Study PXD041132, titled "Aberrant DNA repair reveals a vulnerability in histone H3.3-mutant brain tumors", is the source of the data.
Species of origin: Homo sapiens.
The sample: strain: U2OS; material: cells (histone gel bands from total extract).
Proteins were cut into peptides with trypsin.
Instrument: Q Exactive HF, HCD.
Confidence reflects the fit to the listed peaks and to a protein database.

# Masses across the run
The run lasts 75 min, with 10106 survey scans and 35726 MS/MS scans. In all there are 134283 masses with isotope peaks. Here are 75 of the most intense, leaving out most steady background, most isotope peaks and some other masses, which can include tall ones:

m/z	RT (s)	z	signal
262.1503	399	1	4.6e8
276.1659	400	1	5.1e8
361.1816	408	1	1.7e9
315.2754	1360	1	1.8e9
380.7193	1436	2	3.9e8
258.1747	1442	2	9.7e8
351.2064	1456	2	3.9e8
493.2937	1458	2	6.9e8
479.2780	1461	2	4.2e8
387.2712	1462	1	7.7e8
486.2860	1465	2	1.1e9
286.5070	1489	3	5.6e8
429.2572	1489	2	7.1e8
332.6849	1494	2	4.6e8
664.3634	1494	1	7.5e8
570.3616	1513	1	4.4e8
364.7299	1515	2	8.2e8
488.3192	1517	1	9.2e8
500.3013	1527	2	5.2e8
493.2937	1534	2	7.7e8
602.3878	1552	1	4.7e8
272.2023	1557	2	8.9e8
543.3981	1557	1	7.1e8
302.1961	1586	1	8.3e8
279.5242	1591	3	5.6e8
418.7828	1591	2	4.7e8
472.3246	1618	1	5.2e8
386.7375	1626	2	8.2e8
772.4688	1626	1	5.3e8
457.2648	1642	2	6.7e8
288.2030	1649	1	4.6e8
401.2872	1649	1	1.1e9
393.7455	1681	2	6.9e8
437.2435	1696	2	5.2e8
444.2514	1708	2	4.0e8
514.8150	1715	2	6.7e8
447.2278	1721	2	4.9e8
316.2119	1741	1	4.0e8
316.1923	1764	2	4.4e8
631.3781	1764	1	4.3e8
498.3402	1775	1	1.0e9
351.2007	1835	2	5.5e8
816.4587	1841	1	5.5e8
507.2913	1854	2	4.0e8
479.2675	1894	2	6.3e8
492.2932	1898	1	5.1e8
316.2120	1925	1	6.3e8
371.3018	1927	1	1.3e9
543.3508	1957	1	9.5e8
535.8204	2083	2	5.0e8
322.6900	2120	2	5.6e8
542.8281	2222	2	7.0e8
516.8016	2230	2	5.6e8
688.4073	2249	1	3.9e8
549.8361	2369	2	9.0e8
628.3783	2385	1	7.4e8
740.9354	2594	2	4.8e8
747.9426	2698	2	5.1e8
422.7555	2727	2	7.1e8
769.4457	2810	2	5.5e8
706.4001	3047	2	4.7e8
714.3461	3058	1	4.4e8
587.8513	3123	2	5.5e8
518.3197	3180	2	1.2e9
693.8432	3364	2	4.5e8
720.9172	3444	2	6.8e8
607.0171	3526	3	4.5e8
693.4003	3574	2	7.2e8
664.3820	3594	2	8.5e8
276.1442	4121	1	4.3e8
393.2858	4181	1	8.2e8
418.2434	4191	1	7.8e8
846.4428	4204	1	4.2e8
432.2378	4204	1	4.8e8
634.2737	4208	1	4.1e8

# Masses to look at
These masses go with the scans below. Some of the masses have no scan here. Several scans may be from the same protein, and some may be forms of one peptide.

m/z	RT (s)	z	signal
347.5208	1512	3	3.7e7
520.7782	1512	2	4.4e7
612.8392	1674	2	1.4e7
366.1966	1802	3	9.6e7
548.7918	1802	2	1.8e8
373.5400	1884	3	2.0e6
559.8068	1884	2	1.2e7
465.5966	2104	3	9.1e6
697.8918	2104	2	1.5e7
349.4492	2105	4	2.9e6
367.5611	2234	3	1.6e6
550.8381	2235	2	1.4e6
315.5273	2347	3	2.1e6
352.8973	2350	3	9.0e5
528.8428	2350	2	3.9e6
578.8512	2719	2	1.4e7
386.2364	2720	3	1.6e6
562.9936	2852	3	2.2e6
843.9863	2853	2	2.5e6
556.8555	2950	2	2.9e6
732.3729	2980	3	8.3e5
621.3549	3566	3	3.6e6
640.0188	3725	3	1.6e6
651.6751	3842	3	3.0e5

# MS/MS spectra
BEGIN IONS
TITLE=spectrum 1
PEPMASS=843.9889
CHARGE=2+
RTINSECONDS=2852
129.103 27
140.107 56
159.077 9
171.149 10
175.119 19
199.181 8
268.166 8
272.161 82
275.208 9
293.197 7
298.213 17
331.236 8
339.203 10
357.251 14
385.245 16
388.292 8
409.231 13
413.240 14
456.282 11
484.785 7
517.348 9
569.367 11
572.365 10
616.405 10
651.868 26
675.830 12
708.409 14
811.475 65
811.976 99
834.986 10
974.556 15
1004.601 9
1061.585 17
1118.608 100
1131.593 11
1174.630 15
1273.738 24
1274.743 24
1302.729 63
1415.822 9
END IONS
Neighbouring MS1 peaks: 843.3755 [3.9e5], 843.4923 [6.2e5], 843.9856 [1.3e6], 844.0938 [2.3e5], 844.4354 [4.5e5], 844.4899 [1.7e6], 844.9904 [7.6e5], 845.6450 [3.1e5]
Ion assignments:
275.208,y2 +KK
388.292,y3 +L
616.405,y5 +VE
974.556,y9
1061.585,y10 +S
1118.608,y11 +G
1302.729,y12 +K[+56.0262]
651.868,y12++
1415.822,y13 +I
708.409,y13++
159.077,b2 +TG
272.161,b3 +L
385.245,b4 +I
569.367,b5 +K[+56.0262]
129.103,y1-H2O
357.251,a4
834.986,prec-H2O++
298.213,internal IK[+56.0262]
Assignment: TGLIK[+56.0262]GSGTAEVELKK [0.90]
Source protein: Pyruvate kinase PKM (PKM, P14618)

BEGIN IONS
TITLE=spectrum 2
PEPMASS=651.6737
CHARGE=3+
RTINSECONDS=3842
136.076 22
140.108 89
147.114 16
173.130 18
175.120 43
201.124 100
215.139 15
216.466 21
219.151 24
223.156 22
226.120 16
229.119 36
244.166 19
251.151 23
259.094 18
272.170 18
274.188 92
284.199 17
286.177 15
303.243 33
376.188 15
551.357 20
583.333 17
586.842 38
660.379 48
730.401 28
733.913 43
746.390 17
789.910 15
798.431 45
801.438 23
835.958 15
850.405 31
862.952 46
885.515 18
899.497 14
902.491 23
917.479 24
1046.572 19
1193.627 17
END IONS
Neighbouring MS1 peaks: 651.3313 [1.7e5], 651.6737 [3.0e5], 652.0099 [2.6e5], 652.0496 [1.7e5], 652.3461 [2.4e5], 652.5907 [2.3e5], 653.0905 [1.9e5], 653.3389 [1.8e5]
Ion assignments:
175.120,y1 +R
274.188,y2 +V
586.842,y10++
660.379,y11++ +F
733.913,y12++ +F
798.431,y13++ +E
862.952,y14++ +E
229.119,b2 +DL
789.910,y13-NH3++
201.124,a2
259.094,internal EE
284.199,internal K[+56.0262]V
Assignment: DLEEFFSTVGK[+56.0262]VRDVR [0.80]
Source protein: RNA-binding protein 39 (RBM39, Q14498), if the peptide is right

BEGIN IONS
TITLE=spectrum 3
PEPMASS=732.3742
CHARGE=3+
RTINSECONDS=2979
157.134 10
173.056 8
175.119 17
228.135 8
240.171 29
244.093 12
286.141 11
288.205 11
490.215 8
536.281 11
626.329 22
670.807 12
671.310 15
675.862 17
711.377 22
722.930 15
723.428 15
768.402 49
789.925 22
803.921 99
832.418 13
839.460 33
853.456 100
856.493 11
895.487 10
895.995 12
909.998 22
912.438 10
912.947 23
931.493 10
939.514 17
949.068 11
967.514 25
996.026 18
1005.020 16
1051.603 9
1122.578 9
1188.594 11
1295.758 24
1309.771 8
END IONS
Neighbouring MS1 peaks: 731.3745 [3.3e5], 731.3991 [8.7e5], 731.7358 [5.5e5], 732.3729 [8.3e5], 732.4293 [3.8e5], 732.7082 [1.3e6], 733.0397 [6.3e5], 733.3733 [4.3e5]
Ion assignments:
490.215,y5
626.329,b11++
675.862,b12++ +V
711.377,b13++ +A
768.402,b14++ +N
803.921,b15++ +A
853.456,b16++ +V
909.998,b17++ +L
967.514,b18++ +D
996.026,b19++ +G
244.093,y3-H2O
157.134,a1
173.056,internal DG
286.141,internal DVA
Assignment: K[+56.0262]PRPTRAEGSDVANAVLDGAD [0.35]
Source protein: Pyruvate kinase PKM (PKM, P14618), if the peptide is right

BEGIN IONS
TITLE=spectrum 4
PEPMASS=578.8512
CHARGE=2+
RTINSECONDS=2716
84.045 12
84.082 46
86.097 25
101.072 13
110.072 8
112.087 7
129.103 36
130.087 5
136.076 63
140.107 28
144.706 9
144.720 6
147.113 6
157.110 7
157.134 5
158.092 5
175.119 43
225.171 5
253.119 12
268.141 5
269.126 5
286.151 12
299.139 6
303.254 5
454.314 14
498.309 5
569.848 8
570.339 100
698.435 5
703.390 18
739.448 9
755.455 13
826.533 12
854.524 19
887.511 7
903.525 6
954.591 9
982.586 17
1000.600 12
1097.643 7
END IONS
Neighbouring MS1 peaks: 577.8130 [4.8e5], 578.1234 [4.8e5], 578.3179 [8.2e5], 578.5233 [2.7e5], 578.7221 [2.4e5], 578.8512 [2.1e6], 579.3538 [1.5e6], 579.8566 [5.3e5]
Ion assignments:
175.119,y1 +R
703.390,y6
887.511,y7 +K[+56.0262]
1000.600,y8 +L
454.314,b3 +RLK[+56.0262]
698.435,b5 +PF
755.455,b6 +G
854.524,b7 +V
982.586,b8 +Q
157.110,y1-H2O
158.092,y1-NH3
286.151,y2-NH3
826.533,a7
954.591,a8
569.848,prec-H2O++
570.339,prec-NH3++
84.045,imm(Q-NH3)
86.097,imm(L/I)
101.072,imm(Q)
112.087,imm(R-NH3)
Assignment: RLK[+56.0262]PFGVQR [0.90]
Source protein: Glyoxylate reductase/hydroxypyruvate reductase (GRHPR, Q9UBQ7)

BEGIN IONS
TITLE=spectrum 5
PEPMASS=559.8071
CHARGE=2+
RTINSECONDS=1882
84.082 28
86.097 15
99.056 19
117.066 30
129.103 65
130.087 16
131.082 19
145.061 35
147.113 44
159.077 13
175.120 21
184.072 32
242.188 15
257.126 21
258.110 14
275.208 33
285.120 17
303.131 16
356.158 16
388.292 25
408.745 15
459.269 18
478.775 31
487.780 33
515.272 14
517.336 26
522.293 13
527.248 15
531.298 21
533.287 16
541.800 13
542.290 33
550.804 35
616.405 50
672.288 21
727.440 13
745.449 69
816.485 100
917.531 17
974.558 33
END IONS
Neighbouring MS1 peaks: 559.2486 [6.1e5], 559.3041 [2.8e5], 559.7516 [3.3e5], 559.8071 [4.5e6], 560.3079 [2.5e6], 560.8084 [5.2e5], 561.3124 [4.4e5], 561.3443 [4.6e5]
Relative to scan 1, this peptide measures about 568.36 Da lighter. Recurring here: that scan's y2, y3, y5 and y9.
Ion assignments:
147.113,y1 +K
275.208,y2 +K
388.292,y3 +L
517.336,y4 +E
616.405,y5 +V
745.449,y6 +E
816.485,y7 +A
408.745,y7++
917.531,y8 +T
459.269,y8++
974.558,y9 +G
487.780,y9++
531.298,y10++ +S
145.061,b2 +GS
303.131,b4 +GT
129.103,y1-H2O
130.087,y1-NH3
727.440,y6-H2O
478.775,y9-H2O++
522.293,y10-H2O++
184.072,b3-H2O
285.120,b4-H2O
356.158,b5-H2O
117.066,a2
550.804,prec-H2O++
131.082,internal GT-CO
159.077,internal GT
242.188,internal LK
84.082,imm(K-NH3)
86.097,imm(L/I)
Assignment: GSGTAEVELKK [0.99]
Source protein: Pyruvate kinase PKM (PKM, P14618)

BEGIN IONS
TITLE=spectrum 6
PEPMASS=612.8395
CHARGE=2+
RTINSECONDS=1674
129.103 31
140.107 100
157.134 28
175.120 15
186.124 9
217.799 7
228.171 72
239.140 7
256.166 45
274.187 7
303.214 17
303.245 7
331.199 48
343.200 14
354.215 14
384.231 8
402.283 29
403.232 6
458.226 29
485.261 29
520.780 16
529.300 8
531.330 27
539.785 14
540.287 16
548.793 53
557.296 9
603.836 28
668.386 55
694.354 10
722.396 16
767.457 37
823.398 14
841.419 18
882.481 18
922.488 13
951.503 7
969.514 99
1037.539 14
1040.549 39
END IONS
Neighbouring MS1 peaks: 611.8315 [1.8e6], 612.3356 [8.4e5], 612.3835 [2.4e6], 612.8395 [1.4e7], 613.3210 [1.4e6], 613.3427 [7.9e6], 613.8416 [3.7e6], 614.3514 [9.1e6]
Ion assignments:
303.214,y2 +RK
402.283,y3 +V
531.330,y4 +E
668.386,y5 +H
767.457,y6 +V
384.231,y6++
882.481,y7 +D
969.514,y8 +S
485.261,y8++
1040.549,y9 +A
520.780,y9++
256.166,b2 +[+56.0262]-KA
343.200,b3 +S
458.226,b4 +D
557.296,b5 +V
694.354,b6 +H
823.398,b7 +E
539.785,b9++ +VR
129.103,y1-H2O
951.503,y8-H2O
239.140,b2-NH3
157.134,a1
228.171,a2
529.300,a5
603.836,prec-H2O++
540.287,b9++ M+1
Assignment: [+56.0262]-KASDVHEVRK [0.70]; K[+56.0262]ASDVHEVRK [0.20]
These differ only in where the modification sits.
Source protein: Pyruvate kinase PKM (PKM, P14618)

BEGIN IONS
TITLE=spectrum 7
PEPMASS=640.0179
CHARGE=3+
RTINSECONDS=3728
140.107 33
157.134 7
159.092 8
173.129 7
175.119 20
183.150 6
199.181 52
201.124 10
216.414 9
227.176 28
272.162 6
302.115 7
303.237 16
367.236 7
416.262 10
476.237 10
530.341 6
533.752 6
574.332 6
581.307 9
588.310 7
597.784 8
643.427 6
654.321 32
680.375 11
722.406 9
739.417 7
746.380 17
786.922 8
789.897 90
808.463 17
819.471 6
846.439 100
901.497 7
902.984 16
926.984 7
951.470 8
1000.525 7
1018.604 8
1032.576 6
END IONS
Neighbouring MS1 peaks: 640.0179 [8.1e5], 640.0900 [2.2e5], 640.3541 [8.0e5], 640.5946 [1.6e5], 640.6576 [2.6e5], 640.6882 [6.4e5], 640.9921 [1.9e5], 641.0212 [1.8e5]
Ion assignments:
175.119,y1 +R
951.470,y7
476.237,y7++
533.752,y8++ +D
597.784,y9++ +Q
654.321,y10++ +L
746.380,y11++ +K[+56.0262]
789.897,y12++ +S
846.439,y13++ +I
902.984,y14++ +L
227.176,b2 +LL
199.181,a2
173.129,internal IS-CO
201.124,internal IS
272.162,internal SK[+56.0262]
Assignment: LLISK[+56.0262]LQDEFENRTR [0.90]
Source protein: Eukaryotic translation initiation factor 4 gamma 2 (EIF4G2, P78344)

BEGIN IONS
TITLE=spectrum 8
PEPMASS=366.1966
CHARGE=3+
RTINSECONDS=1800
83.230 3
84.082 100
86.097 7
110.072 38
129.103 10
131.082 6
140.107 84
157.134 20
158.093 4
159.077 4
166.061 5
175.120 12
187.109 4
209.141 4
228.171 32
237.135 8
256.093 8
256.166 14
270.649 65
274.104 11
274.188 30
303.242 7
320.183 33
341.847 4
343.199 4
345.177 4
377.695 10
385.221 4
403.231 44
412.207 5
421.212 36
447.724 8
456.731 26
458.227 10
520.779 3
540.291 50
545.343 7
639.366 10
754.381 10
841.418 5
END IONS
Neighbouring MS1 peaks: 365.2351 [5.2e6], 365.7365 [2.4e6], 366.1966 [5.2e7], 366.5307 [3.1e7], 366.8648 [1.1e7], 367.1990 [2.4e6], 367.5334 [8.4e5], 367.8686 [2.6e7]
Ion assignments:
175.120,y1 +R
274.188,y2 +V
403.231,y3 +E
540.291,y4 +H
270.649,y4++
320.183,y5++ +V
754.381,y6 +D
377.695,y6++
841.418,y7 +S
421.212,y7++
456.731,y8++ +A
256.166,b2 +K[+56.0262]A
343.199,b3 +S
458.227,b4 +D
158.093,y1-NH3
385.221,y3-H2O
447.724,y8-H2O++
157.134,a1
228.171,a2
131.082,internal AS-CO
159.077,internal AS
209.141,internal VH-CO
237.135,internal VH
256.093,internal ASD-H2O
274.104,internal ASD
110.072,imm(H)
Assignment: K[+56.0262]ASDVHEVR [0.90]
Source protein: Pyruvate kinase PKM (PKM, P14618)

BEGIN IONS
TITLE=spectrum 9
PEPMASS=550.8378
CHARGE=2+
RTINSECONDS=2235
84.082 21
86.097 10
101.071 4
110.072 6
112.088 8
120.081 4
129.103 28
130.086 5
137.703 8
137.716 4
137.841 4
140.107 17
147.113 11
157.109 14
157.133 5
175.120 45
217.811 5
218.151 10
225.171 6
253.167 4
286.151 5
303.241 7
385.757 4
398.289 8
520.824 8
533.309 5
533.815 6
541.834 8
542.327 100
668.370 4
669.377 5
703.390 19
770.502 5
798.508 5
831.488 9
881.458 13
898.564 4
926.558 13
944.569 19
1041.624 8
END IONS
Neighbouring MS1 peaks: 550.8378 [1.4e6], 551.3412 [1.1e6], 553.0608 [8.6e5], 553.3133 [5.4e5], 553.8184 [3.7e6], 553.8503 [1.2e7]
Compared with scan 4, this peptide measures about 56.03 Da lighter. Shared peaks include that scan's y1 and y6. Shifted by that mass: scan 4's b3 to 398.289, b7 to 798.508, b8 to 926.558, y7 to 831.488, y8 to 944.569.
Ion assignments:
175.120,y1 +R
703.390,y6
831.488,y7 +K
944.569,y8 +L
398.289,b3 +RLK
798.508,b7
926.558,b8 +Q
157.109,y1-H2O
286.151,y2-NH3
253.167,b2-NH3
770.502,a7
898.564,a8
541.834,prec-H2O++
542.327,prec-NH3++
84.082,imm(K-NH3)
86.097,imm(L/I)
101.071,imm(Q)
112.088,imm(R-NH3)
120.081,imm(F)
Assignment: RLKPFGVQR [0.99]
Source protein: Glyoxylate reductase/hydroxypyruvate reductase (GRHPR, Q9UBQ7)

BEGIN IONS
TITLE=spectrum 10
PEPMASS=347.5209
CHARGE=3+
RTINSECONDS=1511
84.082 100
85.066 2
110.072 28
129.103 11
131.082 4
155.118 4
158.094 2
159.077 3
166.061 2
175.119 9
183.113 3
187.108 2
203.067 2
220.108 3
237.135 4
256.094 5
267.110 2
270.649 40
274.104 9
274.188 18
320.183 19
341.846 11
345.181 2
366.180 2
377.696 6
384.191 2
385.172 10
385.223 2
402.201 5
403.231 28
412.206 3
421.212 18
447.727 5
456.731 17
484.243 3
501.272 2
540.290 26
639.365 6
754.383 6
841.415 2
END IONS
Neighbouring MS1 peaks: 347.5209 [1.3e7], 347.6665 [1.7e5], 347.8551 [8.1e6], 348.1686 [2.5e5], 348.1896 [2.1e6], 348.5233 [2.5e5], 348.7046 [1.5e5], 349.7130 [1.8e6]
Compared with scan 8, this peptide measures about 56.03 Da lighter. Shared peaks include that scan's y4, y4++, y5++, y6, y6++, y7, y7++ and y8++. Moved by the same mass: that scan's b4 to 402.201.
Ion assignments:
175.119,y1 +R
274.188,y2 +V
403.231,y3 +E
540.290,y4 +H
270.649,y4++
639.365,y5 +V
320.183,y5++
754.383,y6 +D
377.696,y6++
841.415,y7 +S
421.212,y7++
456.731,y8++ +A
402.201,b4
501.272,b5 +V
384.191,b7++ +HE
158.094,y1-NH3
385.223,y3-H2O
412.206,y7-H2O++
447.727,y8-H2O++
183.113,b2-NH3
385.172,b4-NH3
484.243,b5-NH3
341.846,prec-NH3+++
131.082,internal AS-CO
159.077,internal AS
203.067,internal SD
237.135,internal VH
256.094,internal ASD-H2O
267.110,internal HE
274.104,internal ASD
366.180,internal VHE
84.082,imm(K-NH3)
110.072,imm(H)
Assignment: KASDVHEVR [0.99]
Source protein: Pyruvate kinase PKM (PKM, P14618)

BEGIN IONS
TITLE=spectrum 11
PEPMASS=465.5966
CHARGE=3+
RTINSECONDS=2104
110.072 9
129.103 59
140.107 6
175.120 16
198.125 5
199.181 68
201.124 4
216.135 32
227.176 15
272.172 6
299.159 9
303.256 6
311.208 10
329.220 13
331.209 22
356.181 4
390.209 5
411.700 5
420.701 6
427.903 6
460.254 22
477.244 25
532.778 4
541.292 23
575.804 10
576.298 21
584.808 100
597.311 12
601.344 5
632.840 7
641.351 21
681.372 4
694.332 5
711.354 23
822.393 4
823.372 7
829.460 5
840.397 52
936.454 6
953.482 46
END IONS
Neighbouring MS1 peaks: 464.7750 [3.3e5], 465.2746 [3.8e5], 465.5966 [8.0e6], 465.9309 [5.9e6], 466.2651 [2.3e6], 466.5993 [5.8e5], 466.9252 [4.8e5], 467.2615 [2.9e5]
Ion assignments:
175.120,y1 +R
331.209,y3 +GV
460.254,y4 +E
597.311,y5 +H
299.159,y5++
711.354,y6 +N
356.181,y6++
840.397,y7 +E
420.701,y7++
953.482,y8 +I
477.244,y8++
541.292,y9++ +K
584.808,y10++ +S
390.209,y10+++
641.351,y11++ +I
427.903,y11+++
227.176,b2 +II
694.332,y6-NH3
822.393,y7-H2O
823.372,y7-NH3
411.700,y7-H2O++
936.454,y8-NH3
532.778,y9-NH3++
575.804,y10-H2O++
576.298,y10-NH3++
632.840,y11-NH3++
199.181,a2
198.125,internal SK-H2O
201.124,internal IS
216.135,internal SK
311.208,internal ISK-H2O
329.220,internal ISK
110.072,imm(H)
Assignment: IISKIENHEGVR [0.99]
Source protein: Pyruvate kinase PKM (PKM, P14618)

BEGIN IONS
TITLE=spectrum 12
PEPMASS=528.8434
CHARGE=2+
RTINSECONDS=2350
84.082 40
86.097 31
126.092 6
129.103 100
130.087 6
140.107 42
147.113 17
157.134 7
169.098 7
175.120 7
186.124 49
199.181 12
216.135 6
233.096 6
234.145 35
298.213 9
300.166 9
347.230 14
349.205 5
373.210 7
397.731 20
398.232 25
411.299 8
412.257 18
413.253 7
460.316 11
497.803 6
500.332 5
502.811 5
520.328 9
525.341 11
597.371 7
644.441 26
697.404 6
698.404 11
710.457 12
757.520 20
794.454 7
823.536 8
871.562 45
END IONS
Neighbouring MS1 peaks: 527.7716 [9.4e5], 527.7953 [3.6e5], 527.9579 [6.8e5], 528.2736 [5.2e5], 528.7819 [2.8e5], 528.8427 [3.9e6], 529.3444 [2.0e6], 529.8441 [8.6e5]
Ion assignments:
147.113,y1 +K
234.145,y2 +S
347.230,y3 +I
460.316,y4 +I
644.441,y5 +K[+56.0262]
757.520,y6 +I
871.562,y7 +N
500.332,y8++ +K
186.124,b2 +GK
300.166,b3 +N
413.253,b4 +I
597.371,b5 +K[+56.0262]
710.457,b6 +I
823.536,b7 +I
129.103,y1-H2O
130.087,y1-NH3
216.135,y2-H2O
169.098,b2-NH3
520.328,prec-NH3++
298.213,internal IK[+56.0262]
411.299,internal IK[+56.0262]I
412.257,internal NIK[+56.0262]
525.341,internal NIK[+56.0262]I
84.082,imm(K-NH3)
86.097,imm(L/I)
Assignment: GKNIK[+56.0262]IISK [0.90]
Source protein: Pyruvate kinase PKM (PKM, P14618)

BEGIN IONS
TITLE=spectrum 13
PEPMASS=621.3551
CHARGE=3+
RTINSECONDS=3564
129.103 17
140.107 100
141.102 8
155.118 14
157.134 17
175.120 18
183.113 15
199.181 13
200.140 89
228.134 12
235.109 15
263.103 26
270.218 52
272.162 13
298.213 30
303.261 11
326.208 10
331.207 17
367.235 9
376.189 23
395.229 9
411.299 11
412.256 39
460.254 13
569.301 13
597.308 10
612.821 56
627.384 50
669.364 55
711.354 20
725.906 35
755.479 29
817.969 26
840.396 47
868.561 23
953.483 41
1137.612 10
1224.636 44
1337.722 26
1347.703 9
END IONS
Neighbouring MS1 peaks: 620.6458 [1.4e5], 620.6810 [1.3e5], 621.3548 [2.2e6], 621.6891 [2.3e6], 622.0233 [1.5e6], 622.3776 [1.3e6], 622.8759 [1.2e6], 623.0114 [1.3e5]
Relative to scan 11, this peptide measures about 467.28 Da heavier. Shared peaks include that scan's y1, y3, y4, y5, y6, y7 and y8.
Ion assignments:
175.120,y1 +R
331.207,y3 +GV
460.254,y4 +E
597.308,y5 +H
711.354,y6 +N
840.396,y7 +E
953.483,y8 +I
1137.612,y9 +K[+56.0262]
569.301,y9++
1224.636,y10 +S
612.821,y10++
1337.722,y11 +I
669.364,y11++
725.906,y12++ +I
817.969,y13++ +K[+56.0262]
228.134,b2 +NI
412.256,b3 +K[+56.0262]
395.229,b3-NH3
200.140,a2
270.218,internal IK[+56.0262]-CO
272.162,internal SK[+56.0262]
298.213,internal IK[+56.0262]
411.299,internal IK[+56.0262]I
Assignment: NIK[+56.0262]IISK[+56.0262]IENHEGVR [0.90]
Source protein: Pyruvate kinase PKM (PKM, P14618)

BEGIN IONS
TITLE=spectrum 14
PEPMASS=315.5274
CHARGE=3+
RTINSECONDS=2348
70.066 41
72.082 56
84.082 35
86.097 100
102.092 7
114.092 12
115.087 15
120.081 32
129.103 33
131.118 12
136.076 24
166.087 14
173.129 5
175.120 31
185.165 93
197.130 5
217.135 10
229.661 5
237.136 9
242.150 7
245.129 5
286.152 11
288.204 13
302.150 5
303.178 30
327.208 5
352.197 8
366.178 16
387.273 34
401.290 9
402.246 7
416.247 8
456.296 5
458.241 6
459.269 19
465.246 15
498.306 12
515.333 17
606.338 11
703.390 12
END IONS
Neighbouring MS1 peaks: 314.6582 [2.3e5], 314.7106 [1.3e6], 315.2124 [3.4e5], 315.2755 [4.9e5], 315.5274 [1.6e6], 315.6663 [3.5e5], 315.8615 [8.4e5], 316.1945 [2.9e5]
Ion assignments:
175.120,y1 +R
303.178,y2 +Q
402.246,y3 +V
459.269,y4 +G
606.338,y5 +F
703.390,y6 +P
352.197,y6++
416.247,y7++ +K
286.152,y2-NH3
217.135,internal PF-CO
245.129,internal PF
302.150,internal PFG
70.066,imm(P)
72.082,imm(V)
84.082,imm(K-NH3)
86.097,imm(L/I)
120.081,imm(F)
Assignment: LKPFGVQR [0.99]
Source protein: Glyoxylate reductase/hydroxypyruvate reductase (GRHPR, Q9UBQ7)

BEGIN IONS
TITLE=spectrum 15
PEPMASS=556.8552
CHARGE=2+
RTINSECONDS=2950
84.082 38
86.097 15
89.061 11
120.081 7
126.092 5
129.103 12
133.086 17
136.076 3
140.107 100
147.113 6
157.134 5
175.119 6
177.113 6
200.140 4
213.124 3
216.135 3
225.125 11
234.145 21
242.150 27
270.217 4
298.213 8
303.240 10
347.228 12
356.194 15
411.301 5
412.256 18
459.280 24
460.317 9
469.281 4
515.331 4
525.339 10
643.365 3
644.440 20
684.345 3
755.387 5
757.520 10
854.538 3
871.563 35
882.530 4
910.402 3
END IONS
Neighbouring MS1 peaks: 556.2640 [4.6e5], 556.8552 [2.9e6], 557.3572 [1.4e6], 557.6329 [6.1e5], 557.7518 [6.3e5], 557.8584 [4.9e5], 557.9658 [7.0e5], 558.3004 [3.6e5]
Relative to scan 12, this peptide measures about 56.02 Da heavier. Shared peaks include scan 12's y1, y2, y3, y4, y5, y6 and y7. Shifted by that mass: scan 12's b2 to 242.150, b3 to 356.194, b4 to 469.281.
Ion assignments:
147.113,y1 +K
234.145,y2 +S
347.228,y3 +I
460.317,y4 +I
644.440,y5 +K[+56.0262]
757.520,y6 +I
871.563,y7 +N
242.150,b2 +GK[+56.0262]
356.194,b3 +N
469.281,b4 +I
129.103,y1-H2O
216.135,y2-H2O
854.538,y7-NH3
225.125,b2-NH3
411.301,internal IK[+56.0262]I
412.256,internal K[+56.0262]NI
525.339,internal NIK[+56.0262]I
84.082,imm(K-NH3)
86.097,imm(L/I)
Assignment: GK[+56.0262]NIK[+56.0262]IISK [0.90]
Source protein: Pyruvate kinase PKM (PKM, P14618)

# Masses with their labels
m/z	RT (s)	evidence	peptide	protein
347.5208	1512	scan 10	KASDVHEVR	PKM
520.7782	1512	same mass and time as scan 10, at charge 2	KASDVHEVR	PKM
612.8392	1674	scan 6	[+56.0262]-KASDVHEVRK (site uncertain)	PKM
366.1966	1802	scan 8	K[+56.0262]ASDVHEVR	PKM
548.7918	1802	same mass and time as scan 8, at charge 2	K[+56.0262]ASDVHEVR	PKM
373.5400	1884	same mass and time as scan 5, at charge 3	GSGTAEVELKK	PKM
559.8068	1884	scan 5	GSGTAEVELKK	PKM
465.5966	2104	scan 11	IISKIENHEGVR	PKM
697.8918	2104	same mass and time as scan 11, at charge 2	IISKIENHEGVR	PKM
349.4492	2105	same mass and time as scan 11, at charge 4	IISKIENHEGVR	PKM
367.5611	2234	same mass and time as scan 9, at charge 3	RLKPFGVQR	GRHPR
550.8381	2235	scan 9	RLKPFGVQR	GRHPR
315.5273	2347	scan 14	LKPFGVQR	GRHPR
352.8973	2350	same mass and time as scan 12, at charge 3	GKNIK[+56.0262]IISK	PKM
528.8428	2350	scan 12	GKNIK[+56.0262]IISK	PKM
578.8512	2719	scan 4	RLK[+56.0262]PFGVQR	GRHPR
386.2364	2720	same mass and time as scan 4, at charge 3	RLK[+56.0262]PFGVQR	GRHPR
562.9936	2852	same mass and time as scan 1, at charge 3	TGLIK[+56.0262]GSGTAEVELKK	PKM
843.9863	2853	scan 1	TGLIK[+56.0262]GSGTAEVELKK	PKM
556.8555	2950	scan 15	GK[+56.0262]NIK[+56.0262]IISK	PKM
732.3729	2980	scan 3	K[+56.0262]PRPTRAEGSDVANAVLDGAD (only a guess)	PKM, if the peptide is right
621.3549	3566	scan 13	NIK[+56.0262]IISK[+56.0262]IENHEGVR	PKM
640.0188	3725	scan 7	LLISK[+56.0262]LQDEFENRTR	EIF4G2
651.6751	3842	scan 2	DLEEFFSTVGK[+56.0262]VRDVR (uncertain)	RBM39, if the peptide is right

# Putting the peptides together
- Scans 1, 5, 6, 8, 10, 11, 12, 13 and 15: 7 peptides of Pyruvate kinase PKM (PKM, P14618). These scans cover residues 121-136, 247-256 and 262-278 of its 531 residues. Scan 3 may belong here too.
- Scans 4, 9 and 14: 2 peptides of Glyoxylate reductase/hydroxypyruvate reductase (GRHPR, Q9UBQ7). These scans cover residues 171-179 of its 328 residues.